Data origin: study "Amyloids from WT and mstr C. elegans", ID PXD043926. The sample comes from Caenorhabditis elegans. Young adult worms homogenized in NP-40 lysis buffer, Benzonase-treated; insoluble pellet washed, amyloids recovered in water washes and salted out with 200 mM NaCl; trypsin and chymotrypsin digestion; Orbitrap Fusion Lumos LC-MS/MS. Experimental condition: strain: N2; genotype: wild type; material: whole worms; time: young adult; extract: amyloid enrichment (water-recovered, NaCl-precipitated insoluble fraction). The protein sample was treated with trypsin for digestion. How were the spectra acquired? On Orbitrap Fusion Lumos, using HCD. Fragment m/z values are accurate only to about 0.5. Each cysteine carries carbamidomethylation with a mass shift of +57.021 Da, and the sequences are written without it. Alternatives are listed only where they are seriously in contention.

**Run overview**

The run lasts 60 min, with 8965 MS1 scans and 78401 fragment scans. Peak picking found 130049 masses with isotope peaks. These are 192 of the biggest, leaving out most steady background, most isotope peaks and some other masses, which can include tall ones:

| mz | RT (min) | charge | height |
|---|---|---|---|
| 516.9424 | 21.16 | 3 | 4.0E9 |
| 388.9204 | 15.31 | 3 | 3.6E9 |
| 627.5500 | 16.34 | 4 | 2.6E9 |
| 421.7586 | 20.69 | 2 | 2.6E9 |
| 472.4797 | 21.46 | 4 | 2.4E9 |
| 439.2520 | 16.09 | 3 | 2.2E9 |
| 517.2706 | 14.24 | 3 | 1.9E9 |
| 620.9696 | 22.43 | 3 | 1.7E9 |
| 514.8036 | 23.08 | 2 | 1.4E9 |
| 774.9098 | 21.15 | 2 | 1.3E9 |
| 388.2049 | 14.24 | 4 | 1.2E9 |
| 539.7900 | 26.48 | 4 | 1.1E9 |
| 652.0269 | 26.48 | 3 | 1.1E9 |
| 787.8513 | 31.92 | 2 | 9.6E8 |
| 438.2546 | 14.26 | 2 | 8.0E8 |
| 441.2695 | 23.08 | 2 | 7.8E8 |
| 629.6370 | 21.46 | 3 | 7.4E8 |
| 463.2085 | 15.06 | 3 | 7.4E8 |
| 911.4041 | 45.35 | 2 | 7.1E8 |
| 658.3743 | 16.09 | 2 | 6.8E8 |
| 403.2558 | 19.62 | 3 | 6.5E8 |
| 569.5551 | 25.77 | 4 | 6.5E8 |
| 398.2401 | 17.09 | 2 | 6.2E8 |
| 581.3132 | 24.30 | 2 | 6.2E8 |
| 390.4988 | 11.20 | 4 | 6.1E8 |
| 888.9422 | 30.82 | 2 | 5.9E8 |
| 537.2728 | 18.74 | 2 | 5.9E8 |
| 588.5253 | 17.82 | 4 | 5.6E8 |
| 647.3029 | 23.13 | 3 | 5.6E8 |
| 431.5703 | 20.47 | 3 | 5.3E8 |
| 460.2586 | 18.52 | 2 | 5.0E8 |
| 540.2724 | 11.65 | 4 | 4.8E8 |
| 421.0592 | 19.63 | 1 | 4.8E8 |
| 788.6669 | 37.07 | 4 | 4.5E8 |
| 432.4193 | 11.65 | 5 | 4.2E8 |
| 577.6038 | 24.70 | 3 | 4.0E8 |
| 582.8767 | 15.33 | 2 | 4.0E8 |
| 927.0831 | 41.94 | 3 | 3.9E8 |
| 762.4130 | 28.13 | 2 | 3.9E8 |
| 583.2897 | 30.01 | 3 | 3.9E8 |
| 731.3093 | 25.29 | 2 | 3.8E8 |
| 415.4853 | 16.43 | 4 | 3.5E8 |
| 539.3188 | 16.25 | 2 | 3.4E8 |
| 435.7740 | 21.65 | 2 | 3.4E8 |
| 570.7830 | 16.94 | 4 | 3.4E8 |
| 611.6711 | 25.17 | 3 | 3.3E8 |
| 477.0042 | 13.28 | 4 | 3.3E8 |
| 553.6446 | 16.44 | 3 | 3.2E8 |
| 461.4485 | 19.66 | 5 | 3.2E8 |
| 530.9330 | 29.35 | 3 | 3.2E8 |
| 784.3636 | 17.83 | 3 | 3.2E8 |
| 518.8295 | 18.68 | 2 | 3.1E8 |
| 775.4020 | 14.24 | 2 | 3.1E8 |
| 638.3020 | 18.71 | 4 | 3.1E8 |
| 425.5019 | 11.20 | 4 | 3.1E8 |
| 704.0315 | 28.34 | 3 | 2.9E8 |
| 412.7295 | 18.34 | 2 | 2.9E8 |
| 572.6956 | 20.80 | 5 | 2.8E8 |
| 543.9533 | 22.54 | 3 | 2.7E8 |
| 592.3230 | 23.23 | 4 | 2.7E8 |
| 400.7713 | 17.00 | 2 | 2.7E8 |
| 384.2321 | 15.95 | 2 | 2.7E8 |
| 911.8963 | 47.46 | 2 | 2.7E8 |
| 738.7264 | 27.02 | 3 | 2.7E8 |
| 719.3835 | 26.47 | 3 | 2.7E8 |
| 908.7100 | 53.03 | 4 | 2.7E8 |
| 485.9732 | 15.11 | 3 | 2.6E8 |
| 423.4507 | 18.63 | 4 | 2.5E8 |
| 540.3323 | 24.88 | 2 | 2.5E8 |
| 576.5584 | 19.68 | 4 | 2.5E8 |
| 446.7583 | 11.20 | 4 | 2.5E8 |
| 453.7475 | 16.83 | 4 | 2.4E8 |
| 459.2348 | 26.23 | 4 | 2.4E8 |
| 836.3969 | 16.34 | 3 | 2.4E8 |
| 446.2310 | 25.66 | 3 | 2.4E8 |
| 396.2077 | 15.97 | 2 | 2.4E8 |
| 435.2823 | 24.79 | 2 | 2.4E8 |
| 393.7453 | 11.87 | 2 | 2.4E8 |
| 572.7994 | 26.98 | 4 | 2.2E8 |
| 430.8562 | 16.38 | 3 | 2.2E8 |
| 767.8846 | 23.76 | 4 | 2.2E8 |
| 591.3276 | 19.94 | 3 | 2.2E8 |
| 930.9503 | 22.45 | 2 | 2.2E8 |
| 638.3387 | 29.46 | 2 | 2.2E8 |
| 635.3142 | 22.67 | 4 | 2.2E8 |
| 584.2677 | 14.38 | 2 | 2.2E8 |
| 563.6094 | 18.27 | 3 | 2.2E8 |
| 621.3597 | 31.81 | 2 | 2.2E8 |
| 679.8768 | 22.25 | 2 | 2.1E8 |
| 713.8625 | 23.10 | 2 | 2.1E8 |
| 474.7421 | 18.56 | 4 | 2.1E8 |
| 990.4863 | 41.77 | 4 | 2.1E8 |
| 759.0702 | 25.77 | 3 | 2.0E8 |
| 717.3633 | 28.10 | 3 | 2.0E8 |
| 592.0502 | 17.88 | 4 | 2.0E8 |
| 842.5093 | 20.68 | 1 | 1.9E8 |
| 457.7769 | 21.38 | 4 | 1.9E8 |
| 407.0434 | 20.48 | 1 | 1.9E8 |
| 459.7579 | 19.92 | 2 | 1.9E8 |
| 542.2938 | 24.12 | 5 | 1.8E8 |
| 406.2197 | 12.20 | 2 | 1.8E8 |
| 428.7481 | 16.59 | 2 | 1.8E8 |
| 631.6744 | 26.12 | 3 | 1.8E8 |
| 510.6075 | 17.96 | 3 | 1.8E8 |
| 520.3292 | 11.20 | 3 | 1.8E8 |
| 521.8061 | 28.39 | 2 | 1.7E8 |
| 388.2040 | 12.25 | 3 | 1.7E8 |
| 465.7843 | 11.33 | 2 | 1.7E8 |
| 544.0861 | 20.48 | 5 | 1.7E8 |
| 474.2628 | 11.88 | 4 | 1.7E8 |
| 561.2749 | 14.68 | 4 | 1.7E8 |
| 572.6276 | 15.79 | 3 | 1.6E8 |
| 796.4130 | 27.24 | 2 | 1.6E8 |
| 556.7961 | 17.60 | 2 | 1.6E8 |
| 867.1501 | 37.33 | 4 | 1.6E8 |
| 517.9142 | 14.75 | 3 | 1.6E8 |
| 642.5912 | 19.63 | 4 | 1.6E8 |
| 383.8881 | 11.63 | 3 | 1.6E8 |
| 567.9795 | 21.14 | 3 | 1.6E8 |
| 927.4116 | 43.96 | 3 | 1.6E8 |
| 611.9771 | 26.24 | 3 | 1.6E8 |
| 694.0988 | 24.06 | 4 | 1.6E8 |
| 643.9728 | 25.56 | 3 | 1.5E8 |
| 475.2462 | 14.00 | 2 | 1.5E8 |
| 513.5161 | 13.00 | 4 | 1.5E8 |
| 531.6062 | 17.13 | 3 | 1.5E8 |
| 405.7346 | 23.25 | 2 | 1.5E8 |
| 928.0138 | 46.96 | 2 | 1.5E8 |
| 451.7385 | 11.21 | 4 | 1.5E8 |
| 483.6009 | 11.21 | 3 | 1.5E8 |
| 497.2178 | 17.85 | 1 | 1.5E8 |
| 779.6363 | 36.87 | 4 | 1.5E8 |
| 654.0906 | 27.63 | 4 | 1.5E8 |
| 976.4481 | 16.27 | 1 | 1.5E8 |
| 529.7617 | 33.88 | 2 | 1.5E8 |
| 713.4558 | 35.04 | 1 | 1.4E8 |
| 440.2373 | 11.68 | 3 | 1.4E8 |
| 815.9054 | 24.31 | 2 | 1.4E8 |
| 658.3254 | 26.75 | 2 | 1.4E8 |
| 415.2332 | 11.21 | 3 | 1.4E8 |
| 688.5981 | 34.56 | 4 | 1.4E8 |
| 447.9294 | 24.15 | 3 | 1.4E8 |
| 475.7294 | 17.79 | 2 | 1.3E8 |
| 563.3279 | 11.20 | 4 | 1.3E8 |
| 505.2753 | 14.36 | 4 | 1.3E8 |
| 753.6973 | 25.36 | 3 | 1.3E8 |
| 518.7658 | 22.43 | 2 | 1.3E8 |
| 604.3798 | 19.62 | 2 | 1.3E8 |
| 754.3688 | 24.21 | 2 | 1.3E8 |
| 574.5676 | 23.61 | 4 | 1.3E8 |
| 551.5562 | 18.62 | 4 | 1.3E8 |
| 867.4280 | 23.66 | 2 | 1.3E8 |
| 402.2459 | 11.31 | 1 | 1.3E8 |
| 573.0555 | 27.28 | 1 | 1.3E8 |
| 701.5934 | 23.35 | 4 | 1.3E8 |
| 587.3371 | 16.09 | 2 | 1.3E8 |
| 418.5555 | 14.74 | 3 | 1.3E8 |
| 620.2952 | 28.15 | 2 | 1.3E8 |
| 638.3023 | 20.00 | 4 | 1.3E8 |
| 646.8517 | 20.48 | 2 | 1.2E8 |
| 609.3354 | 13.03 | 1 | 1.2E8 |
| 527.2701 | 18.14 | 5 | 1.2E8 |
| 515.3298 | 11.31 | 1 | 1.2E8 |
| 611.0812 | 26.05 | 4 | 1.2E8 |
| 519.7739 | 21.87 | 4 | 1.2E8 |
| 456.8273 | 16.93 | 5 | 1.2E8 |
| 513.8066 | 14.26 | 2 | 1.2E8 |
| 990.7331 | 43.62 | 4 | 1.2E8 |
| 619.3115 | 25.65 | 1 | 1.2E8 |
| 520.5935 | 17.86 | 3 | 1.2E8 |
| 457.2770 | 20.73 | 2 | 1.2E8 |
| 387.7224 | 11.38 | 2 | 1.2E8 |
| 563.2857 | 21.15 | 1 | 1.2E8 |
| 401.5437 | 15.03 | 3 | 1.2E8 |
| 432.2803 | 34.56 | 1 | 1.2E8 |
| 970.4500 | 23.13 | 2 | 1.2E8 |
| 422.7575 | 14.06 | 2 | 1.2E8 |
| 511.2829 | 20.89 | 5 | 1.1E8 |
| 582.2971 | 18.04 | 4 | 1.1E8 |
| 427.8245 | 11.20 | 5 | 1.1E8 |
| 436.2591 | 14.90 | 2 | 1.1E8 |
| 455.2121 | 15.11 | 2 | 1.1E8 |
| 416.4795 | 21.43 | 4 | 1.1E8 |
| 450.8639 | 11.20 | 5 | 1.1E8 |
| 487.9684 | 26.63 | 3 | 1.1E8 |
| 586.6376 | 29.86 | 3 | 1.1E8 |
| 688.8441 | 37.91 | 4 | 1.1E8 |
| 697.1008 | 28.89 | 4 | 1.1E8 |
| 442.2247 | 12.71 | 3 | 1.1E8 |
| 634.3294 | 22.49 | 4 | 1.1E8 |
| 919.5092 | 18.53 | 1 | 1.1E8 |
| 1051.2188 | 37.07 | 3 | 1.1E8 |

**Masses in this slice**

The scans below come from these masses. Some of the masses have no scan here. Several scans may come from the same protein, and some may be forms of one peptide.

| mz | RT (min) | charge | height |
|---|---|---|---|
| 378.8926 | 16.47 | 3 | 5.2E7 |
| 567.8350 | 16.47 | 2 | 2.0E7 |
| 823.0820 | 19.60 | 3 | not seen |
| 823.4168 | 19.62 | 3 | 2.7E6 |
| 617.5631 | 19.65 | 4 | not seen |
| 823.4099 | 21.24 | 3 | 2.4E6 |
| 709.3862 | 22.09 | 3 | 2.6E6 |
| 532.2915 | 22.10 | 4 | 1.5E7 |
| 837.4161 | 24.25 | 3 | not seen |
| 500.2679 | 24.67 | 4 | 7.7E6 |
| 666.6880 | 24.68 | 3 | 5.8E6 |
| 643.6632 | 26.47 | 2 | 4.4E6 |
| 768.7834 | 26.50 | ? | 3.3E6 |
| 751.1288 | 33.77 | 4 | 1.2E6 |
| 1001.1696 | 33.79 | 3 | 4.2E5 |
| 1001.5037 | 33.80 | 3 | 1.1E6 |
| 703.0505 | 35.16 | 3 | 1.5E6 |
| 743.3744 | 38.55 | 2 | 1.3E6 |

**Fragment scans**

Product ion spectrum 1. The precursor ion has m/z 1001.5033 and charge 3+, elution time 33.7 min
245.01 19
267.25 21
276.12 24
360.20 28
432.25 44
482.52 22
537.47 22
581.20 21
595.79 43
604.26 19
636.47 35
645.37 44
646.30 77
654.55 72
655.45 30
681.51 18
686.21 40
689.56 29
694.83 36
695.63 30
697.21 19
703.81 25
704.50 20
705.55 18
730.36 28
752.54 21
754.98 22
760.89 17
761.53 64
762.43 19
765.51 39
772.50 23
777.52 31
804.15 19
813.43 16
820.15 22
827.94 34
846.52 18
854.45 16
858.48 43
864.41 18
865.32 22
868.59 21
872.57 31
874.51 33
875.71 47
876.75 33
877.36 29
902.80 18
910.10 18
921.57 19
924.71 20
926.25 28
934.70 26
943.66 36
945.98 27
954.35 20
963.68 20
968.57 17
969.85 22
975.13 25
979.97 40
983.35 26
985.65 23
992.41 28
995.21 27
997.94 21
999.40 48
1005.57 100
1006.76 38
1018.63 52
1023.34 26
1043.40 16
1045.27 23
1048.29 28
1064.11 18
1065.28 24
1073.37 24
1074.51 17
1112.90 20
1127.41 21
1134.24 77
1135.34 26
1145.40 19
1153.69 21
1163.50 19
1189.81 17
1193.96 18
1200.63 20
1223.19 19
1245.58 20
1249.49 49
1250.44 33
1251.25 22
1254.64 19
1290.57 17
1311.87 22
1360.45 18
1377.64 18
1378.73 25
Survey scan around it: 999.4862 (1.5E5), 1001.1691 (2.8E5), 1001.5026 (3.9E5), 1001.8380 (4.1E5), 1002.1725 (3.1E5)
Top candidate: EHLEKQVQVDTVFAQDEMIDTIGVTR isolated at M+1 - confident
Protein: Large ribosomal subunit protein uL3 (rpl-3, P50880)
Matched peaks:
267.25  b(2)
276.12  y(2)
432.25  y(4)
646.30  y(6)
654.55  b(11)^2
689.56  y(12)^2
761.53  y(7)
762.43  y(7)+i
765.51  b(6)
777.52  b(13)^2
846.52  b(7)-H2O
864.41  b(7)
874.51  y(8)
934.70  b(16)^2
992.41  b(8)
999.40  b(17)^2
1005.57  y(9)
1006.76  y(9)+i
1249.49  y(11)
1250.44  y(11)+i
1311.87  y(23)^2
1377.64  y(12)

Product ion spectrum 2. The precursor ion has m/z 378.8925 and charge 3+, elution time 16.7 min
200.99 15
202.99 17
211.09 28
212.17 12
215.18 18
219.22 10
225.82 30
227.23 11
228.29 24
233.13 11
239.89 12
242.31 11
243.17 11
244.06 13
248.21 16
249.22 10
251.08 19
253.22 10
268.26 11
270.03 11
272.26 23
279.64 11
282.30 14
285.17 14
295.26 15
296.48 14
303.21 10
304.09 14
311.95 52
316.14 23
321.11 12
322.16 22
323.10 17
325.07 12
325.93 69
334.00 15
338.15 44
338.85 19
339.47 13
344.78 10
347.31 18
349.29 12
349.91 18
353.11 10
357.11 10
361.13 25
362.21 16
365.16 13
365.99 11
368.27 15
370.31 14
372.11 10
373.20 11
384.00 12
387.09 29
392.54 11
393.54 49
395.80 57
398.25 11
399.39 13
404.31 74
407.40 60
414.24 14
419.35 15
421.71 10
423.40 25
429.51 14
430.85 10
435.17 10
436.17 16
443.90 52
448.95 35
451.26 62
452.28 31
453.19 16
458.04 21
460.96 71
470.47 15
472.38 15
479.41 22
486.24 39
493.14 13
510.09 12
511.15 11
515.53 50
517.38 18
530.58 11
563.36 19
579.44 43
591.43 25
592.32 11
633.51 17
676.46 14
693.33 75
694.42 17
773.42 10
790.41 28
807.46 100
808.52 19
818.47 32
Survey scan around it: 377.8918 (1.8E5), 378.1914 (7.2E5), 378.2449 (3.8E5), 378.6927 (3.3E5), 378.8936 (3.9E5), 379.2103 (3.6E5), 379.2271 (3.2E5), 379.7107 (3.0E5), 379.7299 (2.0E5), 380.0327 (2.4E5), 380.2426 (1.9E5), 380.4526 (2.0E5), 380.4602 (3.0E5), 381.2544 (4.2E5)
Top candidate: TIINNKIYR - confident
Protein: Large ribosomal subunit protein uL3 (rpl-3, P50880)
Matched peaks:
215.18  b(2)
338.15  y(2)
347.31  y(5)^2
399.39  b(7)^2
404.31  y(6)^2
451.26  y(3)
460.96  y(7)^2
517.38  y(8)^2
579.44  y(4)
693.33  y(5)
694.42  y(5)+i
807.46  y(6)
808.52  y(6)+i

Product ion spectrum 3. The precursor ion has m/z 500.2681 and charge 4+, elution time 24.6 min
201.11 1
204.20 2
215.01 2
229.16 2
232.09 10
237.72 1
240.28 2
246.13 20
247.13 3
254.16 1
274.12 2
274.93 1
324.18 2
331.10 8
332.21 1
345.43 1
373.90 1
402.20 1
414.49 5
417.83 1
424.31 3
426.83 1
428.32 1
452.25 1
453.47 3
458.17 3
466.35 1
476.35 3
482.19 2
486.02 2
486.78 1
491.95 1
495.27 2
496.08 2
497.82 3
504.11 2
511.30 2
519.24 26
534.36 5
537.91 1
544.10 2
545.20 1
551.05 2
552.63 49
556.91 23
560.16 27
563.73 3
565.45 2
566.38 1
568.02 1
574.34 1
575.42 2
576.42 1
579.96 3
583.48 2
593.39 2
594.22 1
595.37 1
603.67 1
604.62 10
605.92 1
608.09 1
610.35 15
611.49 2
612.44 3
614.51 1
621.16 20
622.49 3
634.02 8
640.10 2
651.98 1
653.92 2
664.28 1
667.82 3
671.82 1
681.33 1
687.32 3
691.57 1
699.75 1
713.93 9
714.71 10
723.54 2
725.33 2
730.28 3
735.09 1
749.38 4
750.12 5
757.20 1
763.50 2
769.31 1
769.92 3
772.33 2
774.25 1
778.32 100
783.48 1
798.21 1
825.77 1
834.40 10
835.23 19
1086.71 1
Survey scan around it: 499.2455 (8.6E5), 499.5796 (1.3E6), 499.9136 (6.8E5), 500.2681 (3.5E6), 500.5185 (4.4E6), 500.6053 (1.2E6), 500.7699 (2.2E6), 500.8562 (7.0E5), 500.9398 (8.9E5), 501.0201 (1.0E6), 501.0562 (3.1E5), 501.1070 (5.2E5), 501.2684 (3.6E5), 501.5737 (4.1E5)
Top candidate: VACIGAWHPSRVAFTVAR - confident
Protein: Large ribosomal subunit protein uL3 (rpl-3, P50880)
Matched peaks:
246.13  y(2)
331.10  b(3)
504.11  y(9)^2
519.24  y(14)^3
552.63  y(10)^2
556.91  y(15)^3
621.16  y(11)^2
667.82  b(12)^2
713.93  y(12)^2
749.38  y(13)^2
778.32  y(14)^2
834.40  y(15)^2

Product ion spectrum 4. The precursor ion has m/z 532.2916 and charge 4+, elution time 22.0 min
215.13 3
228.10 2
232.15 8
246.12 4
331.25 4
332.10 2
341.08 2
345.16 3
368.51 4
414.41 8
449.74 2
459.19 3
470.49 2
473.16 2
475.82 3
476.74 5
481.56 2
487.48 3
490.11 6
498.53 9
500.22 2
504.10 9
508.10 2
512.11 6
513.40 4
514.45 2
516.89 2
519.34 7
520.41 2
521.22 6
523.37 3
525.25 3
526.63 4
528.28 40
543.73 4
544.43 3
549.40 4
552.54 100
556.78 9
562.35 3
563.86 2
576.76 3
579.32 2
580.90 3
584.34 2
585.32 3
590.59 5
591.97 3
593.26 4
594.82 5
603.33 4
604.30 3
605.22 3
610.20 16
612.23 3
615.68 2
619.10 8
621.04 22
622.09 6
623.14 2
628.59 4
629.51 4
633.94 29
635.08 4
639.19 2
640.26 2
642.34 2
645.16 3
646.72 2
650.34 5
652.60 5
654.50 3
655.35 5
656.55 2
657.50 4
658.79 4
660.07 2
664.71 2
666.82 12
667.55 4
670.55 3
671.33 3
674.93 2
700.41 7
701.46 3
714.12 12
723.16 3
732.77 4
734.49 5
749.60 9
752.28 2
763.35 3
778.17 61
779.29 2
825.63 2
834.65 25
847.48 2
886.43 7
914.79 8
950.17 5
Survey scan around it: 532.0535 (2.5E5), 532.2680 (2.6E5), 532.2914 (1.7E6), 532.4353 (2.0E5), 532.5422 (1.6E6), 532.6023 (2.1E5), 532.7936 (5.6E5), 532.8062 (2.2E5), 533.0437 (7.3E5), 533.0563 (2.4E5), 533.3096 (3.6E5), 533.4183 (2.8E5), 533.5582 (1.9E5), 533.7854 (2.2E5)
Against scan 3, this peptide measures about 128.09 Da heavier. Shared peaks include scan 3's y(9)^2, y(10)^2, y(11)^2, y(12)^2, y(13)^2, y(14)^2, y(15)^2 and y(15)^3. Moved by the same mass: scan 3's b(3) to 459.19 (b(4) here).
Top candidate: KVACIGAWHPSRVAFTVAR - confident
Protein: Large ribosomal subunit protein uL3 (rpl-3, P50880)
Matched peaks:
246.12  y(2)
345.16  y(3)
459.19  b(4)
504.10  y(9)^2
552.54  y(10)^2
556.78  y(15)^3
593.26  y(5)
610.20  y(16)^3
621.04  y(11)^2
633.94  y(17)^3
666.82  y(18)^3
700.41  b(7)
701.46  b(7)+i
714.12  y(12)^2
749.60  y(13)^2
763.35  y(7)
778.17  y(14)^2
834.65  y(15)^2
886.43  b(8)
914.79  y(16)^2

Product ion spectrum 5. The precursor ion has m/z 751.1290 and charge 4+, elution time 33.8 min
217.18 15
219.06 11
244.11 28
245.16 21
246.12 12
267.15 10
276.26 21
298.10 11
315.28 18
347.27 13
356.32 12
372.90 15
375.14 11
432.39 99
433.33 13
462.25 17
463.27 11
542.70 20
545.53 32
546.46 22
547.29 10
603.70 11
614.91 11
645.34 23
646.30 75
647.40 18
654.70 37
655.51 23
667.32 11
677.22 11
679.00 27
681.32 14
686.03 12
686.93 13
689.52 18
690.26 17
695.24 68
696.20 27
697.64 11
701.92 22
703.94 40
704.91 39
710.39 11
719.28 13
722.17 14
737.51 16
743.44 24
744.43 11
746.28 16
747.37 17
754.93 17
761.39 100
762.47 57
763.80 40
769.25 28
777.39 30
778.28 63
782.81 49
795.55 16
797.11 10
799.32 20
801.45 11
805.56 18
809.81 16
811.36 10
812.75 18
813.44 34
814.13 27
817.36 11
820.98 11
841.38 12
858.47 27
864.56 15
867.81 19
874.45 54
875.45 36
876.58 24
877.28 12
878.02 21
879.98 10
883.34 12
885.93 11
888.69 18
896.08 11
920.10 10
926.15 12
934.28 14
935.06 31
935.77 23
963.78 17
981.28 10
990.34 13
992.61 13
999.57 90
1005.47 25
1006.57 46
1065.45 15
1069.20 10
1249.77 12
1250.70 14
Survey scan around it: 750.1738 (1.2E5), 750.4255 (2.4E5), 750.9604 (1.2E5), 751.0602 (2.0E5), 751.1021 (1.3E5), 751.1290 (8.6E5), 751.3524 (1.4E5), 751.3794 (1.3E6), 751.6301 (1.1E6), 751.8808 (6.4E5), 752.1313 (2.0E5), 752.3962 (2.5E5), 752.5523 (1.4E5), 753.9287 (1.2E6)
Top candidate: EHLEKQVQVDTVFAQDEMIDTIGVTR - confident
Protein: Large ribosomal subunit protein uL3 (rpl-3, P50880)
Matched peaks:
267.15  b(2)
276.26  y(2)
375.14  y(3)
432.39  y(4)
433.33  y(4)+i
545.53  y(5)
646.30  y(6)
647.40  y(6)+i
654.70  b(11)^2
703.94  b(12)^2
761.39  y(7)
762.47  y(7)+i
777.39  b(13)^2
864.56  b(7)
874.45  y(8)
875.45  y(8)+i
992.61  b(8)
1005.47  y(9) or y(18)^2
1249.77  y(11)

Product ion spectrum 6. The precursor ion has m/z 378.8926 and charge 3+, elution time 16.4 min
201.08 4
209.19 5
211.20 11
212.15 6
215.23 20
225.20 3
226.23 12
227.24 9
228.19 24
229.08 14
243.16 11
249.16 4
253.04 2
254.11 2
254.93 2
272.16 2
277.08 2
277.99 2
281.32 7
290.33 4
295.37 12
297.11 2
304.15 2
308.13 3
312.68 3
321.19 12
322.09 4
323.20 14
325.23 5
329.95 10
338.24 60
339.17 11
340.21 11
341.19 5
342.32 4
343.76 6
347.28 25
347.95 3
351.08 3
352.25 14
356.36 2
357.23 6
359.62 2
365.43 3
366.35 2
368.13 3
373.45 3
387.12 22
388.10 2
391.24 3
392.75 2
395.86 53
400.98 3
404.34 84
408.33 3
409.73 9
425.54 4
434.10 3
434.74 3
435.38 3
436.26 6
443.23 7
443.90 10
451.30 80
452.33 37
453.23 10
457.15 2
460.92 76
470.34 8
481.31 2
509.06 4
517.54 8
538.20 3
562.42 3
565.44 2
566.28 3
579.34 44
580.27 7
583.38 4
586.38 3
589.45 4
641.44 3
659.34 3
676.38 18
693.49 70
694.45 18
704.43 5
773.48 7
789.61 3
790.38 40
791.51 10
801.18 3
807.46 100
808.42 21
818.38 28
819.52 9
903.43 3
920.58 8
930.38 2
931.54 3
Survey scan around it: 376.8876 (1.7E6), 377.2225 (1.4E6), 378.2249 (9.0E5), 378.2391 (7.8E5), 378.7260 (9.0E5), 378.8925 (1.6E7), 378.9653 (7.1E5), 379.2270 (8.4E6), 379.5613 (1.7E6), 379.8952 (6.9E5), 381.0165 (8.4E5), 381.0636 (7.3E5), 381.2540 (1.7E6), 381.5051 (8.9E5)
The same precursor as scan 2 and at about the same time. Recurring here: scan 2's y(3), y(4), y(5), y(5)^2, y(6), y(6)^2, y(7)^2 and y(8)^2.
Top candidate: TIINNKIYR - confident
Protein: Large ribosomal subunit protein uL3 (rpl-3, P50880)
Matched peaks:
215.23  b(2)
321.19  y(2)-NH3
338.24  y(2)
347.28  y(5)^2
404.34  y(6)^2
451.30  y(3)
460.92  y(7)^2
517.54  y(8)^2
579.34  y(4)
580.27  y(4)+i
676.38  y(5)-NH3
693.49  y(5)
694.45  y(5)+i
807.46  y(6)
808.42  y(6)+i
920.58  y(7)

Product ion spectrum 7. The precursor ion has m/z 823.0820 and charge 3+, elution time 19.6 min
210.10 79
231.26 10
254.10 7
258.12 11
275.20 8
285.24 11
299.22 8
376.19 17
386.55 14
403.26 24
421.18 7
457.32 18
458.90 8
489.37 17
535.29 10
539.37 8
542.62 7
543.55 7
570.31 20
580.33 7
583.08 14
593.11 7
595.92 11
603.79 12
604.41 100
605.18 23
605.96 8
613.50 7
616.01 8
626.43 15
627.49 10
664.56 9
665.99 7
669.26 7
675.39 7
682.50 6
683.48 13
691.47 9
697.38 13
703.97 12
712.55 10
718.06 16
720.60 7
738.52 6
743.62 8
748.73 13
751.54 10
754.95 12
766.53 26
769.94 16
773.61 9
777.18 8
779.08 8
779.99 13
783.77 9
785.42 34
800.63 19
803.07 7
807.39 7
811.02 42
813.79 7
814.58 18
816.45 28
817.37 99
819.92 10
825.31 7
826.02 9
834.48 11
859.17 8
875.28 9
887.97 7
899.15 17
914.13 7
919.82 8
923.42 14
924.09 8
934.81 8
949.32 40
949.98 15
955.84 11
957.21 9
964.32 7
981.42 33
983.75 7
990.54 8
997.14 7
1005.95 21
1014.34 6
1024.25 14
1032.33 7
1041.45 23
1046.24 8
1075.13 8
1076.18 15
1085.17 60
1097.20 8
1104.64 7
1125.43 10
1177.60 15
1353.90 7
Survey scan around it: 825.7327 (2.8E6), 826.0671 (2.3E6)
Top candidate: IGKSALTEEGKNNGSTEFDLTQK - confident
Protein: Large ribosomal subunit protein uL3 (rpl-3, P50880)
Matched peaks:
258.12  y(2)-NH3
275.20  y(2)
299.22  b(3)
376.19  y(3)
457.32  b(5)
489.37  y(4)
570.31  b(6)
604.41  y(5)
691.47  b(14)-H2O^2
751.54  y(6)
766.53  y(21)^3
769.94  y(14)^2
785.42  y(22)^3 or b(16)-H2O^2
800.63  b(8)
817.37  precursor-H2O^3
834.48  y(15)^2
859.17  b(17)^2
899.15  y(16)^2
949.32  y(17)^2
981.42  y(8)
997.14  y(18)-H2O^2
1005.95  y(18)^2
1041.45  y(19)^2
1085.17  y(20)^2
1097.20  b(21)^2
1125.43  y(10)
1177.60  y(22)^2

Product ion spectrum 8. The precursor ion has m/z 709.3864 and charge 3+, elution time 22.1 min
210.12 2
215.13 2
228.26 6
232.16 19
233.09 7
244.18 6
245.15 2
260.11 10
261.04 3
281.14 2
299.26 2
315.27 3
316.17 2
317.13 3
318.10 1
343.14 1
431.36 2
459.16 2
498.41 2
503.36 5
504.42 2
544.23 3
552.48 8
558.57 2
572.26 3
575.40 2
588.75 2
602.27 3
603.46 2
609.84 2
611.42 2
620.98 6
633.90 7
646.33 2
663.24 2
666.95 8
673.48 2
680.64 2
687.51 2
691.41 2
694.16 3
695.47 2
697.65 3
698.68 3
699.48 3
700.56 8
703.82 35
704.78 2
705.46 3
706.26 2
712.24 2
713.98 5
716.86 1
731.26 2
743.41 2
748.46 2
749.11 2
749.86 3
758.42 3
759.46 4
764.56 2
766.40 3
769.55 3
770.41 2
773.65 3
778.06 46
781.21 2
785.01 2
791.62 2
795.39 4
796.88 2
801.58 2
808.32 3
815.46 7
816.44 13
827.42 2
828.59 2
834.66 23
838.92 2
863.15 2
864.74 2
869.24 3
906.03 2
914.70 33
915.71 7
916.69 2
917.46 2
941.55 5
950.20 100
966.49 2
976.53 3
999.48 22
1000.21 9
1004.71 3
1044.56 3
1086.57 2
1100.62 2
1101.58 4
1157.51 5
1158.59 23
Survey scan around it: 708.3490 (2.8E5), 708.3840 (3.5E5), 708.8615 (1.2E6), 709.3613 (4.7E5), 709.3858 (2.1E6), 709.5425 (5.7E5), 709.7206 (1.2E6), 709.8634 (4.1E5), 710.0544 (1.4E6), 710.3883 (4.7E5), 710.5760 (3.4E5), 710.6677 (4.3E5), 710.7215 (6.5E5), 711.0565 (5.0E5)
Same neutral mass as scan 4, at another charge and at about the same time. The peaks in common include that scan's b(4), b(7), y(11)^2, y(12)^2, y(14)^2, y(15)^2, y(16)^2 and y(18)^3.
Top candidate: KVACIGAWHPSRVAFTVAR - confident
Protein: Large ribosomal subunit protein uL3 (rpl-3, P50880)
Matched peaks:
228.26  b(2)
299.26  b(3)
459.16  b(4)
572.26  b(5)
620.98  y(11)^2
666.95  y(18)^3
700.56  b(7)
703.82  precursor-H2O^3
713.98  y(12)^2
778.06  y(14)^2
834.66  y(15)^2
914.70  y(16)^2
950.20  y(17)^2
976.53  b(18)^2
999.48  y(18)^2

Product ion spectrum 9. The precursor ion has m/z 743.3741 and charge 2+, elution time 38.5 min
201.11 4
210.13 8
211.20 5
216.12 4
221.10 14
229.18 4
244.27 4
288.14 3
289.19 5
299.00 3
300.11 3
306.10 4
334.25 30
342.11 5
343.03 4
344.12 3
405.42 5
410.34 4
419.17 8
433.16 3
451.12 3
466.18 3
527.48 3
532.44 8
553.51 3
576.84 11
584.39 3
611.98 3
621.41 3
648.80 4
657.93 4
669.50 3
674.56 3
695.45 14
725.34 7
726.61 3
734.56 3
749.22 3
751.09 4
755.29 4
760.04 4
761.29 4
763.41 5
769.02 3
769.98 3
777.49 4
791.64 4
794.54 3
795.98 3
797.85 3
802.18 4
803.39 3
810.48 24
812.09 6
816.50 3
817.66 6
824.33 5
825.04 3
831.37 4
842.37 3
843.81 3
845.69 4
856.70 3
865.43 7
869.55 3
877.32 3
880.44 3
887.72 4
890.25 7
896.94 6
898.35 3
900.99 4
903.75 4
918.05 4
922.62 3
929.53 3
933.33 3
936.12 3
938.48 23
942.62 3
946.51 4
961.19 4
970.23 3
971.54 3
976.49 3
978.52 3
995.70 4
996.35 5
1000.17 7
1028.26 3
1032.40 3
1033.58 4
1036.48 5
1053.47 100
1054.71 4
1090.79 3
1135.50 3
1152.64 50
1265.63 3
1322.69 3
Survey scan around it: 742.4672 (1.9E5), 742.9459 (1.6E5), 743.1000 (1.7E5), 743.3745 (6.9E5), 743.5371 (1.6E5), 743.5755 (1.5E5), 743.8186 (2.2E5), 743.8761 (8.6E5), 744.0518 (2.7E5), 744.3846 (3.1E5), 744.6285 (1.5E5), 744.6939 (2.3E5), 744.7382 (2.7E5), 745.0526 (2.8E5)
Top candidate: YGIVN[Deamidated]QDYIMLR - confident
Protein: Large ribosomal subunit protein uL3 (rpl-3, P50880)
Matched peaks:
221.10  b(2)
334.25  b(3)
419.17  y(3)
532.44  y(4)
576.84  y(9)^2
695.45  y(5)
810.48  y(6)
938.48  y(7)
1036.48  y(8)-NH3
1053.47  y(8)
1152.64  y(9)
1265.63  y(10)
1322.69  y(11)

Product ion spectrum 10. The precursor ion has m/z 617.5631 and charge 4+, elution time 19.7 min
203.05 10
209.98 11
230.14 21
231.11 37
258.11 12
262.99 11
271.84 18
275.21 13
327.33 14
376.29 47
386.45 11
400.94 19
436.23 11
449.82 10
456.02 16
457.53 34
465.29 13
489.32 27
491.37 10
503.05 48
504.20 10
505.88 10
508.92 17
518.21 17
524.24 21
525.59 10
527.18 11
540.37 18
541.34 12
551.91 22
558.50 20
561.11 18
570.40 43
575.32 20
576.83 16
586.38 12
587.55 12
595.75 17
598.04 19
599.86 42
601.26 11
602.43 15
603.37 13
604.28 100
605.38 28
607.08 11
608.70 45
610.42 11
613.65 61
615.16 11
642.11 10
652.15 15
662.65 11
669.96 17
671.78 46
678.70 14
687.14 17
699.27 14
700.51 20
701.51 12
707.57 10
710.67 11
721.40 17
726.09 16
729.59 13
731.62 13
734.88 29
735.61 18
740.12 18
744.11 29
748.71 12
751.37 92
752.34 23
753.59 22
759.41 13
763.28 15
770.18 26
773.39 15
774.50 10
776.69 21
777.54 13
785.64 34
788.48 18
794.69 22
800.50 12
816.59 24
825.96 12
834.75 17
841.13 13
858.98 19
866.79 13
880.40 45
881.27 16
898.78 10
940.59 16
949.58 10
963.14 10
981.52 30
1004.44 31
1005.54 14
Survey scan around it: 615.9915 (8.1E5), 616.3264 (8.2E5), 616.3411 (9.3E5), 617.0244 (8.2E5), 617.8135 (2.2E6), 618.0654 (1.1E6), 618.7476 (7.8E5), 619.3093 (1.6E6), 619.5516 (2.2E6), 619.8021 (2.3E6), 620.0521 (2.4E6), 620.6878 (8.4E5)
Same neutral mass as scan 7, in a different charge state and at about the same time. Recurring here: scan 7's y(2), y(3), y(4), y(5), y(6), y(8), y(14)^2 and y(17)^2.
Top candidate: IGKSALTEEGKNNGSTEFDLTQK - confident
Protein: Large ribosomal subunit protein uL3 (rpl-3, P50880)
Matched peaks:
275.21  y(2)
376.29  y(3)
400.94  b(8)^2
457.53  b(5)
489.32  y(4)
570.40  b(6)
599.86  y(16)^3
604.28  y(5)
605.38  y(5)+i
671.78  b(13)^2
700.51  b(14)^2
744.11  b(15)^2
751.37  y(6)
752.34  y(6)+i
770.18  y(14)^2
785.64  y(22)^3 or b(16)-H2O^2
794.69  b(16)^2
800.50  b(8)
858.98  b(17)^2
880.40  y(7)
881.27  y(7)+i
949.58  y(17)^2
981.52  y(8)

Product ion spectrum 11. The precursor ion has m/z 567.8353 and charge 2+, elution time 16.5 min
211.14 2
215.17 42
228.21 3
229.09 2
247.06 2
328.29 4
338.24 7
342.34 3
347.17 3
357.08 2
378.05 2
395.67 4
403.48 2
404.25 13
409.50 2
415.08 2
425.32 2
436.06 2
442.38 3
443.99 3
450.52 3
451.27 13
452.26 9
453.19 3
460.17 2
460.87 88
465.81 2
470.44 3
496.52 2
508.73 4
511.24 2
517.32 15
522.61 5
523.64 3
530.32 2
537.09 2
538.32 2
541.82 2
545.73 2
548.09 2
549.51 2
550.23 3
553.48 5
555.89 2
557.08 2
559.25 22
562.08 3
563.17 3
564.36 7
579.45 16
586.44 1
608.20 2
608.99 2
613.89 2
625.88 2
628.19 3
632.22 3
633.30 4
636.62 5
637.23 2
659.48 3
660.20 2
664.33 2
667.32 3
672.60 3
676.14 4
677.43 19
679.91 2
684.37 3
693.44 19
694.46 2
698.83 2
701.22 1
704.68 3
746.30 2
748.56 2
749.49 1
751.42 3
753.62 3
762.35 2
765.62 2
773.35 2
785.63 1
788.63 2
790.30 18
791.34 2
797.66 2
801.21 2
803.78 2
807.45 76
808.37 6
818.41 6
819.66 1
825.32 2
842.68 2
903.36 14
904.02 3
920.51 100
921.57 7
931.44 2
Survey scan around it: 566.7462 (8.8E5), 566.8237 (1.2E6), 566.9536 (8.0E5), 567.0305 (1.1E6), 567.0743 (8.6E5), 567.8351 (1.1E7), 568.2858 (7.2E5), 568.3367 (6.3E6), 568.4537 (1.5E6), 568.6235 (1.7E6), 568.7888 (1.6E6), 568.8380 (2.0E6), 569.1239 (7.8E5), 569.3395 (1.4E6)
The same neutral mass as scan 6, at another charge and at about the same time. Shared peaks include scan 6's y(3), y(4), y(5), y(6), y(6)^2, y(7), y(7)^2 and y(8)^2.
Top candidate: TIINNKIYR - confident
Protein: Large ribosomal subunit protein uL3 (rpl-3, P50880)
Matched peaks:
215.17  b(2)
328.29  b(3)
338.24  y(2)
404.25  y(6)^2
442.38  b(4)
451.27  y(3)
460.87  y(7)^2
517.32  y(8)^2
579.45  y(4)
667.32  b(6)-NH3
684.37  b(6)
693.44  y(5)
694.46  y(5)+i
797.66  b(7)
807.45  y(6)
808.37  y(6)+i
920.51  y(7)
921.57  y(7)+i

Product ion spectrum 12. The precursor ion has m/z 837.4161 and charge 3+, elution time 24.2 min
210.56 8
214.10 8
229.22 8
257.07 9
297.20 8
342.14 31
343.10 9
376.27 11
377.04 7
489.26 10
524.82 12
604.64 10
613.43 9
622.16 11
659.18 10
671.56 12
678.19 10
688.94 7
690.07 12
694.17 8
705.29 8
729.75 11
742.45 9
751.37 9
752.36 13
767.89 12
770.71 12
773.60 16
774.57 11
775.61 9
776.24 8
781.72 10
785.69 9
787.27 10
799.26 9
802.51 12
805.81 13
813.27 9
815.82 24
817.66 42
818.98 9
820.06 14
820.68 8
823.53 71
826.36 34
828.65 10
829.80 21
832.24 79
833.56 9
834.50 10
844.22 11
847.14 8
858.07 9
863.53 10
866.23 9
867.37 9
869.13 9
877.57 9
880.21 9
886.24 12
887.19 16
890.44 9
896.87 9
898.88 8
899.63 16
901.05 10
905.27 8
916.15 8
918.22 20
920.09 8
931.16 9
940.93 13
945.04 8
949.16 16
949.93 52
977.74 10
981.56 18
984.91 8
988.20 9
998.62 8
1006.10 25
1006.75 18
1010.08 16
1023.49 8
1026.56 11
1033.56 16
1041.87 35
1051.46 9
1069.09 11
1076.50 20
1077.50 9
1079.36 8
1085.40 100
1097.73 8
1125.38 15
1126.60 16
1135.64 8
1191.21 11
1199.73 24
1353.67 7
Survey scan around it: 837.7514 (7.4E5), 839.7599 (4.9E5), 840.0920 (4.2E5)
Compared with scan 7, the neutral mass is about 43.00 Da heavier. Recurring here: scan 7's y(6), y(8), y(10), y(15)^2, y(16)^2, y(18)^2, y(19)^2 and y(20)^2. Shifted by that mass: scan 7's b(3) to 342.14, b(6) to 613.43.
Top candidate: IGK[Carbamyl]SALTEEGKNNGSTEFDLTQK - fairly confident
Protein: Large ribosomal subunit protein uL3 (rpl-3, P50880)
Matched peaks:
257.07  y(2)-H2O
342.14  b(3)
376.27  y(3) or y(6)^2
489.26  y(4)
613.43  b(6)
751.37  y(6)
815.82  b(16)^2
826.36  b(8)-NH3
834.50  y(15)^2
880.21  y(7) or b(17)^2
898.88  y(16)^2
945.04  b(18)-H2O^2
949.93  y(17)^2
981.56  y(8)
1006.10  y(18)^2
1041.87  y(19)^2
1051.46  y(9)-NH3
1085.40  y(20)^2
1125.38  y(10)
1353.67  y(12)

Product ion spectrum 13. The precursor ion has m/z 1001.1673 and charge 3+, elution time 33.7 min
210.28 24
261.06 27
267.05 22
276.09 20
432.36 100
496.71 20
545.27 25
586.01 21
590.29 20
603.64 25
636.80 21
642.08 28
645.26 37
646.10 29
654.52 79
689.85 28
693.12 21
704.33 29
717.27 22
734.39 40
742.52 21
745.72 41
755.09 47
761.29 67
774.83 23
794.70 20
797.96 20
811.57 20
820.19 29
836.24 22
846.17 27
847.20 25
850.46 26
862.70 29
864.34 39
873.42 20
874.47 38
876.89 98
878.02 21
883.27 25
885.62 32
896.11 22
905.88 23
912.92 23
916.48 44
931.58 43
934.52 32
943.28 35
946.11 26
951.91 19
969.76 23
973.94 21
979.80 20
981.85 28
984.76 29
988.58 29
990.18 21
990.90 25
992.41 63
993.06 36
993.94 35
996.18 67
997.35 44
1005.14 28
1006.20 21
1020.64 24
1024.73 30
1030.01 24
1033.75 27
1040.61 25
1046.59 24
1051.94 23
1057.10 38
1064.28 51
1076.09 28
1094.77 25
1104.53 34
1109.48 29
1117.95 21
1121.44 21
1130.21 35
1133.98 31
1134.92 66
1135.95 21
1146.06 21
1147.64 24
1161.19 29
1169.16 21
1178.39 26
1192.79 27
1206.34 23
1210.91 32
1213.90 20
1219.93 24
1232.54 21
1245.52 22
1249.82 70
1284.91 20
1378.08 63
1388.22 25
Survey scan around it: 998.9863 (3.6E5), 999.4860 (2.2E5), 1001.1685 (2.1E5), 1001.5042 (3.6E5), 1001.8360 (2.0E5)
Same neutral mass as scan 5, at another charge and at about the same time. Recurring here: that scan's b(8), b(11)^2, y(2), y(4), y(5), y(7), y(8) and y(11).
Top candidate: EHLEKQVQVDTVFAQDEMIDTIGVTR - confident
Protein: Large ribosomal subunit protein uL3 (rpl-3, P50880)
Matched peaks:
267.05  b(2)
276.09  y(2)
432.36  y(4)
545.27  y(5)
654.52  b(11)^2
761.29  y(7)
864.34  b(7)
874.47  y(8)
876.89  b(15)^2 or b(23)^3
934.52  b(16)^2
943.28  b(25)^3
988.58  y(9)-NH3
990.18  b(17)-H2O^2
992.41  b(8)
1121.44  b(19)^2
1249.82  y(11)

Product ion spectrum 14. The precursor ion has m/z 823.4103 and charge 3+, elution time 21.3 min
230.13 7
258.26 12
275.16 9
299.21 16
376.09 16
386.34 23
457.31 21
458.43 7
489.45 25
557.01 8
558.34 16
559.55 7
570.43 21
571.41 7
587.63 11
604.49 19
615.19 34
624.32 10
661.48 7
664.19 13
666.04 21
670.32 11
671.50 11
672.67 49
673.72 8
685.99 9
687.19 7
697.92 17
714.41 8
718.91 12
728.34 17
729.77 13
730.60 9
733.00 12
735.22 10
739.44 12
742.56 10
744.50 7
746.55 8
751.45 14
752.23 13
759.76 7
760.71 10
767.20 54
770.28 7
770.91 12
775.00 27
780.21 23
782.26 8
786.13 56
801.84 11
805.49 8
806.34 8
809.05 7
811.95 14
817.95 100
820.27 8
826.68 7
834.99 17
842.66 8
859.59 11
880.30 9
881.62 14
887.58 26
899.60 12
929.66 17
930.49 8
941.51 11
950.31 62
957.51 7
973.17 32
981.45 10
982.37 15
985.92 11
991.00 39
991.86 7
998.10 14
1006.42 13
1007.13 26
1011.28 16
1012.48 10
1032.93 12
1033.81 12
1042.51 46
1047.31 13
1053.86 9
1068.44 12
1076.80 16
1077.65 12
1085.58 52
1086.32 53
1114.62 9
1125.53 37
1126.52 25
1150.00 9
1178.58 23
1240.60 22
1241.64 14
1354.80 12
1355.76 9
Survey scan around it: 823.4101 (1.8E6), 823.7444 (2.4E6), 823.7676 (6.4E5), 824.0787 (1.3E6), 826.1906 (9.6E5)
Relative to scan 7, this peptide measures about 0.98 Da heavier. The peaks in common include that scan's y(4), y(5), y(6), y(8), y(10), y(14)^2, y(16)^2 and y(20)^2.
Top candidate: IGKSALTEEGKNN[Deamidated]GSTEFDLTQK - fairly confident
Protein: Large ribosomal subunit protein uL3 (rpl-3, P50880)
Matched peaks:
275.16  y(2)
299.21  b(3)
386.34  b(4)
457.31  b(5)
458.43  b(5)+i
489.45  y(4)
570.43  b(6)
571.41  b(6)+i
604.49  y(5)
615.19  b(12)^2
671.50  b(7)
672.67  b(13)^2
744.50  b(15)^2
751.45  y(6)
767.20  y(21)^3
770.28  y(14)^2
786.13  y(22)^3 or b(16)-H2O^2
834.99  y(15)^2
859.59  b(17)^2
899.60  y(16)^2
929.66  b(9)
930.49  b(9)+i
950.31  y(17)^2
981.45  y(8)
1047.31  b(20)^2
1068.44  y(9)
1085.58  y(20)^2
1114.62  b(11)
1125.53  y(10)
1126.52  y(10)+i
1240.60  y(11)
1241.64  y(11)+i
1354.80  y(12)
1355.76  y(12)+i

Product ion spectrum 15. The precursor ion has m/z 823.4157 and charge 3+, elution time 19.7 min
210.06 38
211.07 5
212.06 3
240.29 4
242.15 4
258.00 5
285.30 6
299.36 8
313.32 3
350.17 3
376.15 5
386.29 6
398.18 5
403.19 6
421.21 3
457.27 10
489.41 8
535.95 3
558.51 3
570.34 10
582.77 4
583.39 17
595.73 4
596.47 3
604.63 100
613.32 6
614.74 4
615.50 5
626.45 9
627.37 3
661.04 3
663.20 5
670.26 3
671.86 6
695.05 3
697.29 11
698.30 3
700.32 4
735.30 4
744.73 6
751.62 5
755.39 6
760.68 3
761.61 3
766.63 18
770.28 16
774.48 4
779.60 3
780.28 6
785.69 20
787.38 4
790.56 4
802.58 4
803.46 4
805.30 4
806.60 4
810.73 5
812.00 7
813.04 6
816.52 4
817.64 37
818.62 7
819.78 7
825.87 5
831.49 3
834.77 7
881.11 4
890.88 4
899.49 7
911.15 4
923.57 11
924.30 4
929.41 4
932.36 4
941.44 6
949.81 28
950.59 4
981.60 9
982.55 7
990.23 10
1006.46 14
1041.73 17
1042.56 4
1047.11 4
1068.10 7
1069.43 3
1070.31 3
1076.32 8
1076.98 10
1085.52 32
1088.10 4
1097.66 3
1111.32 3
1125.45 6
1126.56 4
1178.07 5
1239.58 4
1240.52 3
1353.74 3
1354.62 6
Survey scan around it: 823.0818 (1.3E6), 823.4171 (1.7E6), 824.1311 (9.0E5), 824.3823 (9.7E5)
Same precursor as scan 14, but 2 min earlier. Recurring here: scan 14's y(4), y(5), y(6), y(8), y(12), y(14)^2, y(17)^2 and y(20)^2.
Top candidate: IGKSALTEEGKNN[Deamidated]GSTEFDLTQK - leaning or IGKSALTEEGKN[Deamidated]NGSTEFDLTQK - doubtful or IGKSALTEEGKNNGSTEFDLTQK isolated at M+1 - doubtful
Protein: Large ribosomal subunit protein uL3 (rpl-3, P50880)
Matched peaks (top candidate):
299.36  b(3)
386.29  b(4)
457.27  b(5)
489.41  y(4)
570.34  b(6)
604.63  y(5)
751.62  y(6)
770.28  y(14)^2
817.64  precursor-H2O^3
949.81  y(17)^2
981.60  y(8)
982.55  y(8)+i
1006.46  y(18)^2
1076.98  y(20)-H2O^2 or y(20)-NH3^2
1085.52  y(20)^2
1354.62  y(12)

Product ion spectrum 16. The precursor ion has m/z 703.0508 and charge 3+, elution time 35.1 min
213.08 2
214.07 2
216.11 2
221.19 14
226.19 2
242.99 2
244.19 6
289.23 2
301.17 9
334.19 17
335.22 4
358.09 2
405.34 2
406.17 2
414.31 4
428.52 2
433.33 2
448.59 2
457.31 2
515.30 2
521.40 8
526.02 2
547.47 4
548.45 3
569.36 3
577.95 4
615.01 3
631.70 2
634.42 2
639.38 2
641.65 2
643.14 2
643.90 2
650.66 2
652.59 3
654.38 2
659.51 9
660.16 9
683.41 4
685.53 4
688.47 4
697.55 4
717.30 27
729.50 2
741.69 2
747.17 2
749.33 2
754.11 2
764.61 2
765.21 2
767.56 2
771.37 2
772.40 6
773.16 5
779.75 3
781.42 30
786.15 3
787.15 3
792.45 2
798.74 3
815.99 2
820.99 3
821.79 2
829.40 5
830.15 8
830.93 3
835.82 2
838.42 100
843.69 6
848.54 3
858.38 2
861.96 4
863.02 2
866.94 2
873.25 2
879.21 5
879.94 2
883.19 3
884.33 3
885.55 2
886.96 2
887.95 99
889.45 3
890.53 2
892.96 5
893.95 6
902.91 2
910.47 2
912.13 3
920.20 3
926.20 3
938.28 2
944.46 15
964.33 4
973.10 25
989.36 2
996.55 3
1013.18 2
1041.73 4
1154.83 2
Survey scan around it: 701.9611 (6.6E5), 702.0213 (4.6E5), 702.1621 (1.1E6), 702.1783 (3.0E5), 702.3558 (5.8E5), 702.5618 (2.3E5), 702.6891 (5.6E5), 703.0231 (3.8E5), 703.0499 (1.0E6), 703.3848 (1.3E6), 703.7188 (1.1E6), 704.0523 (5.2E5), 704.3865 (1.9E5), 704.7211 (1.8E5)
Compared with scan 9, the neutral mass is about 621.40 Da heavier. Shared peaks include that scan's b(2) and b(3). Moved by the same mass, divided by the ion's charge: that scan's y(9)^2 to 887.95 (y(16)^2 here).
Top candidate: YGIVNQDYIMLRGAVLGPK - confident
Protein: Large ribosomal subunit protein uL3 (rpl-3, P50880)
Matched peaks:
221.19  b(2)
226.19  y(2)-H2O
244.19  y(2)
301.17  y(3)
334.19  b(3)
414.31  y(4)
433.33  b(4)
521.40  y(10)^2
577.95  y(11)^2
659.51  y(12)^2
717.30  y(13)^2
781.42  y(14)^2
838.42  y(15)^2 or b(15)-H2O^2
887.95  y(16)^2
944.46  y(17)^2
1041.73  y(10)
1154.83  y(11)

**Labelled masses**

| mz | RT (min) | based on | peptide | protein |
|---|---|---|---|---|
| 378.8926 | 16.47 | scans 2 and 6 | TIINNKIYR | rpl-3 |
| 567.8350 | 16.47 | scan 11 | TIINNKIYR | rpl-3 |
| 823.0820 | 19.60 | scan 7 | IGKSALTEEGKNNGSTEFDLTQK | rpl-3 |
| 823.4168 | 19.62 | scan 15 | IGKSALTEEGKNN[Deamidated]GSTEFDLTQK (uncertain) | rpl-3 |
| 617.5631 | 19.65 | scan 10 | IGKSALTEEGKNNGSTEFDLTQK | rpl-3 |
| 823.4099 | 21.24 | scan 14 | IGKSALTEEGKNN[Deamidated]GSTEFDLTQK | rpl-3 |
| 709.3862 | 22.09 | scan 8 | KVACIGAWHPSRVAFTVAR | rpl-3 |
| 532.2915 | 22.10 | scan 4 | KVACIGAWHPSRVAFTVAR | rpl-3 |
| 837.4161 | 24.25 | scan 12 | IGK[Carbamyl]SALTEEGKNNGSTEFDLTQK | rpl-3 |
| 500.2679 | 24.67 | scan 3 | VACIGAWHPSRVAFTVAR | rpl-3 |
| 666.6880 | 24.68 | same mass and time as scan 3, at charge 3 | VACIGAWHPSRVAFTVAR | rpl-3 |
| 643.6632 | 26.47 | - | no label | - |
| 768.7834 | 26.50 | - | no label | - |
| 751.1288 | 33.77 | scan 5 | EHLEKQVQVDTVFAQDEMIDTIGVTR | rpl-3 |
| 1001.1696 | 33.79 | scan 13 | EHLEKQVQVDTVFAQDEMIDTIGVTR | rpl-3 |
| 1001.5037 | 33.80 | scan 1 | EHLEKQVQVDTVFAQDEMIDTIGVTR isolated at M+1 | rpl-3 |
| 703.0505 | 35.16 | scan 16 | YGIVNQDYIMLRGAVLGPK | rpl-3 |
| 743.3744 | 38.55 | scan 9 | YGIVN[Deamidated]QDYIMLR | rpl-3 |

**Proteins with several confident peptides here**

- Scans 1, 2, 3, 4, 5, 6, 7, 8, 9, 10, 11, 12, 13, 14, 15 and 16: 7 peptides of Large ribosomal subunit protein uL3 (rpl-3, P50880). These scans cover residues 199-224, 250-268, 278-309 and 320-338 of its 401 residues.